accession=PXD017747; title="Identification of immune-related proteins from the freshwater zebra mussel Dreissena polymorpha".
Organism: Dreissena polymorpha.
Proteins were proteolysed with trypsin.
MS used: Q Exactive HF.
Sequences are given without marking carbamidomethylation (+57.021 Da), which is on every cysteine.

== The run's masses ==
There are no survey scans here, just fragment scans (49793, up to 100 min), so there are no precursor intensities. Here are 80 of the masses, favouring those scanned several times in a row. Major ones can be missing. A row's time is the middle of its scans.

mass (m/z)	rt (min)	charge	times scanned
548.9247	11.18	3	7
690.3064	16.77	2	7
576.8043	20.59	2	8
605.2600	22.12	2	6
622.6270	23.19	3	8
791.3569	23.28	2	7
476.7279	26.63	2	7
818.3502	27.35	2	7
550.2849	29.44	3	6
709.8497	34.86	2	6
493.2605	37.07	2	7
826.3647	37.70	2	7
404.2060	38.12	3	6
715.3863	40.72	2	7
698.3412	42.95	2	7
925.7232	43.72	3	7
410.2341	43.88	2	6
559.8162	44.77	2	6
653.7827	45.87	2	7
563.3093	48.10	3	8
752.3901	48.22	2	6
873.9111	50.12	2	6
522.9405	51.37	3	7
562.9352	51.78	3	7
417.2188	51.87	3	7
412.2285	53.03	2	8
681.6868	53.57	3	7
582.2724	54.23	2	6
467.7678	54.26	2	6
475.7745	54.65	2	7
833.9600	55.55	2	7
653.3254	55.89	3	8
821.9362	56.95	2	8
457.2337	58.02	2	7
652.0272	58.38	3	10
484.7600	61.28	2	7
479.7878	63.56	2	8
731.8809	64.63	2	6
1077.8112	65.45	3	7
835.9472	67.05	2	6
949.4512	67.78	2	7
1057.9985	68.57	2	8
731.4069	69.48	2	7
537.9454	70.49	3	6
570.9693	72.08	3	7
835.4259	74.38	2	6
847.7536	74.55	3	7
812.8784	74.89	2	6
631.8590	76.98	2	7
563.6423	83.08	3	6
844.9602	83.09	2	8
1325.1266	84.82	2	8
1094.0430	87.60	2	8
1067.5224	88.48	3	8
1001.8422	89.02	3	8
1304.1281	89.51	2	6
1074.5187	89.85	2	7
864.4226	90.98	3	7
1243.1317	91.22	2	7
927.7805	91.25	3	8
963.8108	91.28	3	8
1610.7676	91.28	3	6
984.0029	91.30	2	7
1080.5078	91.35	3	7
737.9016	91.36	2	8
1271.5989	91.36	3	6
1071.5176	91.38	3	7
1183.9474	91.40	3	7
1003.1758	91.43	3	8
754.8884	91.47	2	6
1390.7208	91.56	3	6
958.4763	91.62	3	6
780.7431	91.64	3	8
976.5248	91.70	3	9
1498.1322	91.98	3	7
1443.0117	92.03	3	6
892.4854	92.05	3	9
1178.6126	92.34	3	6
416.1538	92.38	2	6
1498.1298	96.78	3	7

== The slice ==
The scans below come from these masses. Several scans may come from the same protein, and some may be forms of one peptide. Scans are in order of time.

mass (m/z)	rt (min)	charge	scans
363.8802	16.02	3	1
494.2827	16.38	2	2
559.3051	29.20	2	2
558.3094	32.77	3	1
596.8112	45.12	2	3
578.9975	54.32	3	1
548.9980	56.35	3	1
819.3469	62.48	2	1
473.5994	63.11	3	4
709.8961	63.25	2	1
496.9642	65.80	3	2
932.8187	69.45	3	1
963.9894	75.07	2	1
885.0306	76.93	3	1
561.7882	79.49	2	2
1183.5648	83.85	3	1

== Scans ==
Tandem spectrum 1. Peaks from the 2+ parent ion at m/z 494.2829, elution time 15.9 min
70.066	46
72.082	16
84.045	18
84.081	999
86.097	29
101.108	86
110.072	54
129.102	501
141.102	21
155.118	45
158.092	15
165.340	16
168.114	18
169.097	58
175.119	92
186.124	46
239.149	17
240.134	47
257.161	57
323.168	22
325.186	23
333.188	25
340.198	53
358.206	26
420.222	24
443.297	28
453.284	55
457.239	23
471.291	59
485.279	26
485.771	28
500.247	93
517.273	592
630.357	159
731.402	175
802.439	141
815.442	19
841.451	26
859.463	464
Assignments:
72.082	imm V
84.045	imm Q-17
84.081	imm K-17
101.108	a_1
129.102	y_1-18
168.114	b_2-18
169.097	b_2-17
186.124	b_2
239.149	b_3-18
240.134	b_3-17
257.161	b_3
340.198	b_4-18
358.206	b_4
485.279	prec-18^2+
485.771	prec-17^2+
630.357	y_6
731.402	y_7
802.439	y_8
841.451	b_9
859.463	y_9
Top hit: KGATGQAQVK [99%]
From: Uncharacterized protein (DPMN_014680, A0A9D4S4T4)

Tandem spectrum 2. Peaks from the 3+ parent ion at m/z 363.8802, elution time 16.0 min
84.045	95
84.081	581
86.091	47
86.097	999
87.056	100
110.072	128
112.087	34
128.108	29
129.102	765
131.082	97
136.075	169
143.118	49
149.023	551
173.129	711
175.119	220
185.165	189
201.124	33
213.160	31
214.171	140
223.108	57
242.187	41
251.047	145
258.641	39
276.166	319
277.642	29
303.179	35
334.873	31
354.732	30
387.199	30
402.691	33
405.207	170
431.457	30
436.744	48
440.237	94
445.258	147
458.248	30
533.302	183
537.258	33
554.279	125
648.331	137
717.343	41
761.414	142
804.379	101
Assignments:
84.045	imm E-18
84.081	imm K-17
86.097	imm L/I
112.087	imm R-17
173.129	a_2
175.119	y_1
201.124	b_2
242.187	internal-LK
258.641	y_4-17^2+
276.166	y_2
387.199	y_3-18
405.207	y_3
436.744	y_7-17^2+
445.258	y_7^2+
533.302	y_4
648.331	y_5
761.414	y_6
Top hit: SLKLDKETR [99%]
From: FHA domain-containing protein (DPMN_170188, A0A9D4IE23)
Likely interfering peptide: IVASYNHQR/3 at m/z 363.19, with b_2 213.160, y_2 303.179, y_3 440.237, y_4 554.279, y_5 717.343, y_6 804.379

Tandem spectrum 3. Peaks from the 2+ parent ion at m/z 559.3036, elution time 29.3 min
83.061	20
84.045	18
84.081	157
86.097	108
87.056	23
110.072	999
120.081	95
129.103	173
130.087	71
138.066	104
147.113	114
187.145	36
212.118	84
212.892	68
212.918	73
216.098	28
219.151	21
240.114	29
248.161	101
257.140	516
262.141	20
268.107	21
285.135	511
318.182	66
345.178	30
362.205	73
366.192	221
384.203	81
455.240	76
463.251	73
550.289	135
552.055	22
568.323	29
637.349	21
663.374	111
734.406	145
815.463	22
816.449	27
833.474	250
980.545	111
Assignments:
84.081	imm K-17
86.097	imm L/I
87.056	imm N
110.072	imm H
120.081	imm F
129.103	y_1-18
130.087	y_1-17
147.113	y_1
216.098	internal-TN
248.161	y_2
257.140	a_2
285.135	b_2
318.182	internal-FVA
345.178	y_3-17
362.205	y_3
366.192	b_3-18
384.203	b_3
455.240	b_4
463.251	y_4
550.289	y_5
568.323	b_5
637.349	b_6-18
663.374	y_6
734.406	y_7
815.463	y_8-18
816.449	y_8-17
833.474	y_8
980.545	y_9
Top hit: HFVALSTNTK [99%]
From: Glucose-6-phosphate isomerase (DPMN_173383, A0A9D4E2K9)

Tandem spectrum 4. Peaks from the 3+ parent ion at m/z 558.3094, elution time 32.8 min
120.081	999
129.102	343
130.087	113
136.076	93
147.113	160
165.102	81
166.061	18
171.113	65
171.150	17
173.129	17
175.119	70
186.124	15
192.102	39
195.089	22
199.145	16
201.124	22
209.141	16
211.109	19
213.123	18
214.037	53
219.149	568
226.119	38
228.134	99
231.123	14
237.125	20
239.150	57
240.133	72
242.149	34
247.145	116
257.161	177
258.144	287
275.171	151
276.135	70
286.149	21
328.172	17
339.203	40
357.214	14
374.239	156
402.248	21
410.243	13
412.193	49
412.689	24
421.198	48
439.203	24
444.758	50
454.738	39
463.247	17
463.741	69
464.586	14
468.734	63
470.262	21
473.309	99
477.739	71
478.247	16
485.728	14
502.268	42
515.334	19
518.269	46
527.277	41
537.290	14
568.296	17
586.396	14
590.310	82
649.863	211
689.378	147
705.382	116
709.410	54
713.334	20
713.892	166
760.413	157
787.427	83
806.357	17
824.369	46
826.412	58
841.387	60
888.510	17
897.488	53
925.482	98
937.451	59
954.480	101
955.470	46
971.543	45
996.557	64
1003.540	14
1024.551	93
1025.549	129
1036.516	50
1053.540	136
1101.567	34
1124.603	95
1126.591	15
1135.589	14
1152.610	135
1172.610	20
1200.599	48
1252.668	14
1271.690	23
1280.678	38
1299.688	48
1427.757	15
Assignments:
120.081	imm F
129.102	y_1-18
130.087	y_1-17
147.113	y_1
171.150	internal-VV-28
173.129	internal-SI-28
199.145	internal-VV
201.124	internal-SI
219.149	a_2
228.134	internal-VQ
247.145	b_2
257.161	y_2-18
258.144	y_2-17
275.171	y_2
276.135	internal-FQ
328.172	internal-GNR
357.214	y_3-17
374.239	y_3
473.309	y_4
586.396	y_5
649.863	y_12^2+
705.382	y_13-17^2+
713.892	y_13^2+
787.427	y_14^2+
971.543	y_9
1172.610	a_11
1200.599	b_11
1271.690	a_12
1299.688	b_12
Top hit: VFQGNRPSNSIVVQK [99%]
From: Glucose-6-phosphate isomerase (DPMN_173383, A0A9D4E2K9)

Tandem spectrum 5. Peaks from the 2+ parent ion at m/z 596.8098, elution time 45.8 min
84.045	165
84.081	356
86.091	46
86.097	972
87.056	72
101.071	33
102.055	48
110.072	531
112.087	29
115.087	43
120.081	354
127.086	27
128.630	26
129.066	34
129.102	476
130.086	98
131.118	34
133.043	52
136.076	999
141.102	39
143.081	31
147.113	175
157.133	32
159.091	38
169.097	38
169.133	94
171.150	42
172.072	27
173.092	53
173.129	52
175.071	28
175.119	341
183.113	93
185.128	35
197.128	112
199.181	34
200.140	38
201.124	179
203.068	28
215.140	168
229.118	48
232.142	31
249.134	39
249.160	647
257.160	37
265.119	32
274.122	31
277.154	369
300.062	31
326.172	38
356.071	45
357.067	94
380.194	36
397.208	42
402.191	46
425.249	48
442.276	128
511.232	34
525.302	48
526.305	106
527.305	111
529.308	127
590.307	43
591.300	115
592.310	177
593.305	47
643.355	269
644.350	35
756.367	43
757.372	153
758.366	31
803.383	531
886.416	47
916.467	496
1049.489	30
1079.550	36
Assignments:
86.097	imm L/I
87.056	imm N
112.087	imm R-17
133.043	imm C(cam)
136.076	imm Y
141.102	internal-PA-28
169.097	internal-PA
175.119	y_1
249.160	a_2
257.160	y_2-17
274.122	internal-LC
277.154	b_2
402.191	y_7^2+
425.249	y_4-17
442.276	y_4
529.308	y_5
643.355	y_6
803.383	y_7
916.467	y_8
Top hit: LYLCNSPAVR [95%]
From: Isoleucine--tRNA ligase, cytoplasmic (DPMN_005150, A0A9D4MP44)

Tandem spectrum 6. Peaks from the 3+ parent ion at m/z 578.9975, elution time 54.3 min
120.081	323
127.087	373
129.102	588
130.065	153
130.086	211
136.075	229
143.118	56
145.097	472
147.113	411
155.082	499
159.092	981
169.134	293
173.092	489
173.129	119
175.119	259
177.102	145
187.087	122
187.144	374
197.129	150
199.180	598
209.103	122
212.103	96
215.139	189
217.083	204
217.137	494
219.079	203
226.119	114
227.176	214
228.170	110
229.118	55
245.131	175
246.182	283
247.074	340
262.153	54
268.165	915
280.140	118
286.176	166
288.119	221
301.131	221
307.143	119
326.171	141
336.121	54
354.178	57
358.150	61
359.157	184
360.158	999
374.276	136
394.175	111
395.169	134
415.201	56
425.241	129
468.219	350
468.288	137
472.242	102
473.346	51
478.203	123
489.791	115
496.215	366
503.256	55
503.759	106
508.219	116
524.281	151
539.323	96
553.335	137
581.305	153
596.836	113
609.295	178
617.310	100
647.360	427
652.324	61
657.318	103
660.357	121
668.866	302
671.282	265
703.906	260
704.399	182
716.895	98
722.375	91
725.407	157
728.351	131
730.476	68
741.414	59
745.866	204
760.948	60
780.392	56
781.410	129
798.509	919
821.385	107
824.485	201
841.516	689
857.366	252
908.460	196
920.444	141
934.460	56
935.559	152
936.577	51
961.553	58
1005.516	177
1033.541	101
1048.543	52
Assignments: none
Top hit: unknown
Seems to contain ions of: HYGWLAPGAQQYVSR/3 at m/z 578.29, with y_1 175.119, y_2 262.153, b_2 301.131, b_3 358.150, y_4 524.281, b_5 657.318, b_6 728.351, y_8 908.460, y_9 1005.516

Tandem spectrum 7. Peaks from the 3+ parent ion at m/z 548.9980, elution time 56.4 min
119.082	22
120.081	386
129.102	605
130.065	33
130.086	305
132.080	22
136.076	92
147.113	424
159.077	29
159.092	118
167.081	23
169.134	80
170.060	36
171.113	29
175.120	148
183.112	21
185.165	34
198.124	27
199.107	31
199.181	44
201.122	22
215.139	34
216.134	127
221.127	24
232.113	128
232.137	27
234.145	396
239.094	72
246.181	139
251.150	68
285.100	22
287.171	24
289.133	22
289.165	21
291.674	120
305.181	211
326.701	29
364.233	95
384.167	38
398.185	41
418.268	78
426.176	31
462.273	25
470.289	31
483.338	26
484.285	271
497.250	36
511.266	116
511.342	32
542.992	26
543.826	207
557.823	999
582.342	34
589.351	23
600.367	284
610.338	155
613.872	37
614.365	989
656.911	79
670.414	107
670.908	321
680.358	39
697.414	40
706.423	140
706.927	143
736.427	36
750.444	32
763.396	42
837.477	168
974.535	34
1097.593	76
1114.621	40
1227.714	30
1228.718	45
Assignments:
120.081	imm F
129.102	y_1-18
130.086	y_1-17
147.113	y_1
159.077	internal-AS
201.122	y_4-17^2+
215.139	internal-TL
216.134	y_2-18
234.145	y_2
287.171	y_3-18
305.181	y_3
326.701	b_5^2+
418.268	y_4
484.285	b_8^2+
542.992	prec-18^3+
557.823	b_9^2+
610.338	y_11^2+
614.365	b_10^2+
670.908	b_11^2+
697.414	b_12-18^2+
706.423	b_12^2+
706.927	b_12^2+ M+1
736.427	y_13-17^2+
1097.593	b_9-17
1114.621	b_9
1227.714	b_10
Top hit: RLRPETTLFIIASK [99%]
From: Glucose-6-phosphate isomerase (DPMN_173383, A0A9D4E2K9)

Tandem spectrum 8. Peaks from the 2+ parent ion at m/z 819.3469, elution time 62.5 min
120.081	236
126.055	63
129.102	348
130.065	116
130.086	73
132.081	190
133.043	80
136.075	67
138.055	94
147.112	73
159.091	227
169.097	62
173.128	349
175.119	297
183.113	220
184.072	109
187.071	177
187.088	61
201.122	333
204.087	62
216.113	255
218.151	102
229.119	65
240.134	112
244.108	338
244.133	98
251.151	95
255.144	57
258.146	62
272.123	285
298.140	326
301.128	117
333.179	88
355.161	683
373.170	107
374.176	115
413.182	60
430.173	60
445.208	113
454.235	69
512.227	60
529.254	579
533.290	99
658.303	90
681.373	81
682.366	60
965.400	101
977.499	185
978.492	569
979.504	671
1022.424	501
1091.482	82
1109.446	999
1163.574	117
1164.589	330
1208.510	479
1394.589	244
Assignments:
120.081	imm F
133.043	imm C(cam)
159.091	imm W
175.119	y_1
216.113	a_2
244.108	b_2
255.144	y_2-17
301.128	b_3
373.170	internal-GEVS
430.173	b_4
512.227	y_4-17
529.254	y_4
658.303	y_5
965.400	y_7
1022.424	y_8
1109.446	b_10
1208.510	y_10
1394.589	y_12
Top hit: GWGEVSGFCEPCPR [99%]
From: Uncharacterized protein (DPMN_116489, A0A9D4QU00)

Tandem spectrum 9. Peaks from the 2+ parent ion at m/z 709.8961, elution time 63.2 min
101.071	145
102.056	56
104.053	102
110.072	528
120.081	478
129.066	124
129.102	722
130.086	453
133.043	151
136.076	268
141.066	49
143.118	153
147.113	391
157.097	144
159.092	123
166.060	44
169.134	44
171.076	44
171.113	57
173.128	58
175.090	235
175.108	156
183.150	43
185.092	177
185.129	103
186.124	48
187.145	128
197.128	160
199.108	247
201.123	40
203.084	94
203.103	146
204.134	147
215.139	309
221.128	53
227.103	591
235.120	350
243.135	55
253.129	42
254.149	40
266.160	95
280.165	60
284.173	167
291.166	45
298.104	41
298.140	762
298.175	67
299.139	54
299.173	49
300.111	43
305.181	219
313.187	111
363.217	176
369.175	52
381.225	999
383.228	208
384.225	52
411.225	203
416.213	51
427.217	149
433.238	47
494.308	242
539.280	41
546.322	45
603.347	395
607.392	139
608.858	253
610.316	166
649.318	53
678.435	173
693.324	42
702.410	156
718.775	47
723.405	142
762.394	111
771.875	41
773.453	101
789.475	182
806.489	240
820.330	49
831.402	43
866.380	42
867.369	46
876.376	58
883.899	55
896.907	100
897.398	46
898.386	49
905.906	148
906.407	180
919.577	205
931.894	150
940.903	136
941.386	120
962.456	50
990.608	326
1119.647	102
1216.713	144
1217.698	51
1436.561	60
Assignments:
101.071	imm Q
102.056	imm E
104.053	imm M
110.072	imm H
129.102	y_1-18
130.086	y_1-17
147.113	y_1
175.090	a_2
203.084	b_2
266.160	y_2-18
284.173	y_2
298.140	internal-APE
313.187	internal-AIQ
363.217	y_3-18
369.175	internal-APEA
381.225	y_3
384.225	internal-AIQA
411.225	internal-PEAI
494.308	y_4
539.280	internal-PEAIQ
607.392	y_5
608.858	y_11^2+
610.316	internal-PEAIQA
678.435	y_6
806.489	y_7
919.577	y_8
990.608	y_9
1119.647	y_10
1216.713	y_11
Top hit: MAPEAIQAILPHK [99%]
From: Glucose-6-phosphate isomerase (DPMN_173383, A0A9D4E2K9)

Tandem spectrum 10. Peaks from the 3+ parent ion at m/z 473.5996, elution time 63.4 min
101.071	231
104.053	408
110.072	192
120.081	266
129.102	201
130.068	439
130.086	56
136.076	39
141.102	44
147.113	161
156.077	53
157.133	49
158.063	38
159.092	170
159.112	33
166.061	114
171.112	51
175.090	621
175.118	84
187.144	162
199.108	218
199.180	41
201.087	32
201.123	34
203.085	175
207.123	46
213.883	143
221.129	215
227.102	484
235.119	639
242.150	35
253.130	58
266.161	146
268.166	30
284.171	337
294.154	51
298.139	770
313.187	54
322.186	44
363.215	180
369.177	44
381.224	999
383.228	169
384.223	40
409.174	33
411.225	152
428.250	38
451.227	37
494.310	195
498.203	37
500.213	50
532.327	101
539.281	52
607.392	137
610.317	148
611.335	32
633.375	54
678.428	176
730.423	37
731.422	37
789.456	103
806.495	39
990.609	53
Same neutral mass as scan 9, in a different charge state and at about the same time. Recurring here: scan 9's y_1, y_2, y_3, y_4, y_5, y_6, y_7 and y_9.
Assignments:
101.071	imm Q
104.053	imm M
110.072	imm H
129.102	y_1-18
130.086	y_1-17
147.113	y_1
175.090	a_2
203.085	b_2
266.161	y_2-18
284.171	y_2
298.139	internal-APE
313.187	internal-AIQ
363.215	y_3-18
369.177	internal-APEA
381.224	y_3
384.223	internal-AIQA
411.225	internal-PEAI
494.310	y_4
500.213	b_5
539.281	internal-PEAIQ
607.392	y_5
610.317	internal-PEAIQA
678.428	y_6
789.456	y_7-17
806.495	y_7
990.609	y_9
Top hit: MAPEAIQAILPHK [99%]
From: Glucose-6-phosphate isomerase (DPMN_173383, A0A9D4E2K9)

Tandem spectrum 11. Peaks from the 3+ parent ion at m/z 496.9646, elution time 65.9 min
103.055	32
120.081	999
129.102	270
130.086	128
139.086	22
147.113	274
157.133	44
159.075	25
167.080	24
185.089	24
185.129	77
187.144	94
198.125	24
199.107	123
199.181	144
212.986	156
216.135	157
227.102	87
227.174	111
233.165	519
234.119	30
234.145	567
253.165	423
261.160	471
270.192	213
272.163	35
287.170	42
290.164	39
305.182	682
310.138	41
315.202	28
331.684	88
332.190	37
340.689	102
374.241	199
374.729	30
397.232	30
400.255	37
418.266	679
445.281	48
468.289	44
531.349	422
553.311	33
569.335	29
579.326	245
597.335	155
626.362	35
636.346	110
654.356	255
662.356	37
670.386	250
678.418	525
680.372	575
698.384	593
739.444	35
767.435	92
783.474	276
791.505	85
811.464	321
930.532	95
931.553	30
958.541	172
Against scan 7, this peptide measures about 156.10 Da lighter. Recurring here: scan 7's y_1, y_2, y_3 and y_4. Shifted by that mass: that scan's b_9 to 958.541 (b_8 here).
Assignments:
120.081	imm F
129.102	y_1-18
130.086	y_1-17
147.113	y_1
157.133	internal-IA-28
159.075	internal-AS
185.129	internal-IA
199.107	internal-PE-28
199.181	internal-II-28
216.135	y_2-18
227.102	internal-PE
227.174	internal-II
233.165	internal-LF-28
234.145	y_2
253.165	b_2-17
261.160	internal-LF
270.192	b_2
287.170	y_3-18
290.164	b_5-18^2+
305.182	y_3
340.689	b_6-18^2+
374.241	internal-LFI
397.232	b_7-18^2+
400.255	y_4-18
418.266	y_4
445.281	internal-FIIA
531.349	y_5
553.311	y_10-17^2+
579.326	b_5-18
597.335	b_5
670.386	a_6
678.418	y_6
680.372	b_6-18
698.384	b_6
783.474	a_7
791.505	y_7
811.464	b_7
958.541	b_8
Top hit: LRPETTLFIIASK [99%]
From: Glucose-6-phosphate isomerase (DPMN_173383, A0A9D4E2K9)

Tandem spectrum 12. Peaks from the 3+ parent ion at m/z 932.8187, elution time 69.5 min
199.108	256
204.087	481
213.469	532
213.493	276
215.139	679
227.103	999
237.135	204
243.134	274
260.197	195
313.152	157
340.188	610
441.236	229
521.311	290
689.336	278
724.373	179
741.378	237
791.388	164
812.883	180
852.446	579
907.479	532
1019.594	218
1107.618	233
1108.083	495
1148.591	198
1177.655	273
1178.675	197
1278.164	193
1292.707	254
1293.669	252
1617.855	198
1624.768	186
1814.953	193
Assignments:
215.139	a_2
243.134	b_2
260.197	y_2
340.188	b_3
441.236	internal-PELT
521.311	y_4
907.479	y_17^2+
1019.594	y_9
1108.083	y_21^2+
1177.655	y_11
1292.707	y_12
1617.855	y_15
Top hit: IEPELTGKDPVSTHDASTNGLINFIK [90%]
From: Glucose-6-phosphate isomerase (DPMN_173383, A0A9D4E2K9)

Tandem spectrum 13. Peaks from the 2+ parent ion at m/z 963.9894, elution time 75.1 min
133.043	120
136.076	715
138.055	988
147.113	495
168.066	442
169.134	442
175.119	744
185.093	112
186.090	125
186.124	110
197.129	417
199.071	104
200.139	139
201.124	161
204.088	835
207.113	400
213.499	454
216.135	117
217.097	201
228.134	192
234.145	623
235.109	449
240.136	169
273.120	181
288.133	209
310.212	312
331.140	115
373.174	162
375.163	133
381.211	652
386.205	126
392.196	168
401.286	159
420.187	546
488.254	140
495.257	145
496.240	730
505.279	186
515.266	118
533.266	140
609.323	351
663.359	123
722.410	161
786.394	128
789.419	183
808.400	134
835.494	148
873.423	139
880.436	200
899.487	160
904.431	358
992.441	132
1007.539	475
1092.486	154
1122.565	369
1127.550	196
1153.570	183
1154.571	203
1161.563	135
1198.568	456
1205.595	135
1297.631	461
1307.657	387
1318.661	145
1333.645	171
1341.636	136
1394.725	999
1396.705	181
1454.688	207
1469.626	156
Assignments:
147.113	y_1
207.113	a_2
216.135	y_2-18
217.097	b_2-18
234.145	y_2
235.109	b_2
273.120	internal-SAN
288.133	b_3-18
381.211	y_3
386.205	internal-SANI
420.187	b_4
496.240	y_4
505.279	a_5
515.266	b_5-18
533.266	b_5
609.323	y_5
722.410	y_6
835.494	y_7
1007.539	y_9
1092.486	b_11
1122.565	y_10
1205.595	b_12
1318.661	b_13
1394.725	y_13
Top hit: FSANISGKDGDLLLDFSK [90%]
From: Glucose-6-phosphate isomerase (DPMN_173383, A0A9D4E2K9)

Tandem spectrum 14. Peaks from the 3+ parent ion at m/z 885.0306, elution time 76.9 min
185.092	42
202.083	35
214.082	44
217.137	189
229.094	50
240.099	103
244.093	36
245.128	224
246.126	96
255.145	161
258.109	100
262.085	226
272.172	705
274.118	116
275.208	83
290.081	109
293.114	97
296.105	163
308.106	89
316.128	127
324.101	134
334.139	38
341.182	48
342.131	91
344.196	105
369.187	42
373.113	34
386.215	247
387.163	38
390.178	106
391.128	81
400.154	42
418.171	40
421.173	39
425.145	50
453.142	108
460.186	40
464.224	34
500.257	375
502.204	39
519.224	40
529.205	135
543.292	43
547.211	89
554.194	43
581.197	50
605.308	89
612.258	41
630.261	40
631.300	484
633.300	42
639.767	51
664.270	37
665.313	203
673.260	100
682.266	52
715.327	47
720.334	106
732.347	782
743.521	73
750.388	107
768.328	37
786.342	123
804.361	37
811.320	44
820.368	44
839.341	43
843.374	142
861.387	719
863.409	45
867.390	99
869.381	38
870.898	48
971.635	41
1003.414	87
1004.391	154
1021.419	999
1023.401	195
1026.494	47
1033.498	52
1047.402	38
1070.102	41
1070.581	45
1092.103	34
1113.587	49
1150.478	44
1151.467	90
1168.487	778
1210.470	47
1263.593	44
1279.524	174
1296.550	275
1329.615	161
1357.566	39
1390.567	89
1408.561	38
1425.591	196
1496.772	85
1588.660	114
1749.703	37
Assignments:
214.082	b_3-18
229.094	internal-NN
240.099	internal-EQ-18
246.126	internal-SW-28
255.145	y_2-17
258.109	internal-EQ
262.085	internal-TC
272.172	y_2
274.118	internal-SW
290.081	internal-CE
293.114	internal-YE
296.105	internal-CY-28
308.106	internal-FC
316.128	internal-WE
324.101	internal-CY
369.187	y_3-17
386.215	y_3
390.178	a_4
391.128	internal-CET
418.171	b_4
421.173	internal-YEQ
453.142	internal-CYE
460.186	internal-SWEG
500.257	y_4
502.204	y_8-18^2+
519.224	a_5
529.205	b_5-18
547.211	b_5
554.194	internal-TCYE
631.300	y_5
639.767	y_10-18^2+
673.260	b_7-18
715.327	y_6-17
732.347	y_6
786.342	b_8-18
804.361	b_8
843.374	y_7-18
861.387	y_7
1003.414	y_8-18
1004.391	y_8-17
1021.419	y_8
1150.478	y_9-18
1151.467	y_9-17
1168.487	y_9
1210.470	b_11-18
1279.524	y_10-17
1296.550	y_10
1408.561	y_11-17
1425.591	y_11
1588.660	y_12
Top hit: GSSWEGSLTCYEQFCETMNNPR [99%]
From: Sushi domain-containing protein (DPMN_104930, A0A9D4HCE4)

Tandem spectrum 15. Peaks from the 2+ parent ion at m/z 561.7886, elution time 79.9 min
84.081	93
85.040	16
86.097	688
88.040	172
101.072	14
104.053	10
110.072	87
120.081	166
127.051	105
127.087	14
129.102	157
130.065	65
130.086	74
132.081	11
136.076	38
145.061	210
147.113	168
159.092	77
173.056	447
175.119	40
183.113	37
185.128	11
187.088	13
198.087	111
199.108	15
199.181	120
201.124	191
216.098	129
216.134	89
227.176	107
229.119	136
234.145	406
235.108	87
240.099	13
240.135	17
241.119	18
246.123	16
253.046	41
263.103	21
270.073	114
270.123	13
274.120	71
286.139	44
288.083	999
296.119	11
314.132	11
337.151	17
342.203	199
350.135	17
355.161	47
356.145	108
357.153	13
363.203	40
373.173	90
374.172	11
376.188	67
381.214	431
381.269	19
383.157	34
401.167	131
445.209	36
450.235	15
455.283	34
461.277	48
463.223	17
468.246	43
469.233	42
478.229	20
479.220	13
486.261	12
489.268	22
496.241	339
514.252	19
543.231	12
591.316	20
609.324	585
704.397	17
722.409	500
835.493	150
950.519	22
Compared with scan 13, this peptide measures about 804.40 Da lighter. The peaks in common include that scan's y_1, y_2, y_3, y_4, y_5, y_6 and y_7. Moved by the same mass: that scan's b_11 to 288.083 (b_3 here), b_13 to 514.252 (b_5 here).
Assignments:
84.081	imm K-17
86.097	imm L/I
88.040	a_1
120.081	imm F
129.102	y_1-18
130.086	y_1-17
145.061	a_2
147.113	y_1
173.056	b_2
199.181	internal-LL-28
201.124	internal-DL-28
216.134	y_2-18
227.176	internal-LL
229.119	internal-DL
234.145	y_2
235.108	internal-FS
263.103	internal-DF
270.073	b_3-18
286.139	internal-GDL
288.083	b_3
342.203	internal-DLL
350.135	internal-DFS
363.203	y_3-18
373.173	a_4
376.188	internal-LDF
381.214	y_3
383.157	b_4-18
401.167	b_4
455.283	internal-DLLL
478.229	y_4-18
489.268	internal-LLDF
496.241	y_4
514.252	b_5
591.316	y_5-18
609.324	y_5
704.397	y_6-18
722.409	y_6
835.493	y_7
950.519	y_8
Top hit: DGDLLLDFSK [99%]
From: Glucose-6-phosphate isomerase (DPMN_173383, A0A9D4E2K9)

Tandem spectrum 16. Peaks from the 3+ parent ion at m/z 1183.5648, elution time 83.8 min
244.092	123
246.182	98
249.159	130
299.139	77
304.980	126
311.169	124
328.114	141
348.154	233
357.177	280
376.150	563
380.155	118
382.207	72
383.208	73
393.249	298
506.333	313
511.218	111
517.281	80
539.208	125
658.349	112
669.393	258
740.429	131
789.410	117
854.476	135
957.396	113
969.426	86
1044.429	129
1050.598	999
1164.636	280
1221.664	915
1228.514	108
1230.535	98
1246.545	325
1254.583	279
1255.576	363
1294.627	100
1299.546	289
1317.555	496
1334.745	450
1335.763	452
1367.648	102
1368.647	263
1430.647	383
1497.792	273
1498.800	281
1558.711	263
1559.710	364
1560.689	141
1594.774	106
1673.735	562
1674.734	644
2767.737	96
Assignments: none
Top hit: no peptide assigned

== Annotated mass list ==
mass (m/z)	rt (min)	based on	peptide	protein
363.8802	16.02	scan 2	SLKLDKETR	FHA domain-containing protein (A0A9D4IE23)
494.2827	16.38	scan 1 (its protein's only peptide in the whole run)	KGATGQAQVK	Uncharacterized protein (A0A9D4S4T4) (rests on one peptide)
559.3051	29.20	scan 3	HFVALSTNTK	Glucose-6-phosphate isomerase (A0A9D4E2K9)
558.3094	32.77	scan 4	VFQGNRPSNSIVVQK	Glucose-6-phosphate isomerase (A0A9D4E2K9)
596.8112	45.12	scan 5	LYLCNSPAVR	Isoleucine--tRNA ligase, cytoplasmic (A0A9D4MP44)
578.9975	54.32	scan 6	unknown	-
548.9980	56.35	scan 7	RLRPETTLFIIASK	Glucose-6-phosphate isomerase (A0A9D4E2K9)
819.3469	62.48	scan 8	GWGEVSGFCEPCPR	Uncharacterized protein (A0A9D4QU00)
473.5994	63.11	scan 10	MAPEAIQAILPHK	Glucose-6-phosphate isomerase (A0A9D4E2K9)
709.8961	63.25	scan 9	MAPEAIQAILPHK	Glucose-6-phosphate isomerase (A0A9D4E2K9)
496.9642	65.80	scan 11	LRPETTLFIIASK	Glucose-6-phosphate isomerase (A0A9D4E2K9)
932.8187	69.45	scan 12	IEPELTGKDPVSTHDASTNGLINFIK	Glucose-6-phosphate isomerase (A0A9D4E2K9)
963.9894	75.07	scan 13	FSANISGKDGDLLLDFSK	Glucose-6-phosphate isomerase (A0A9D4E2K9)
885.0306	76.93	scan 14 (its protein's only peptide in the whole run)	GSSWEGSLTCYEQFCETMNNPR	Sushi domain-containing protein (A0A9D4HCE4) (rests on one peptide)
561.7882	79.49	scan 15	DGDLLLDFSK	Glucose-6-phosphate isomerase (A0A9D4E2K9)
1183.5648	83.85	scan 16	unknown	-

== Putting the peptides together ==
- Scans 3, 4, 7, 9, 10, 11, 12, 13 and 15: 8 peptides of Glucose-6-phosphate isomerase (DPMN_173383, A0A9D4E2K9). These scans cover residues 45-62, 202-215, 247-256, 459-486 and 530-555 of its 559 residues.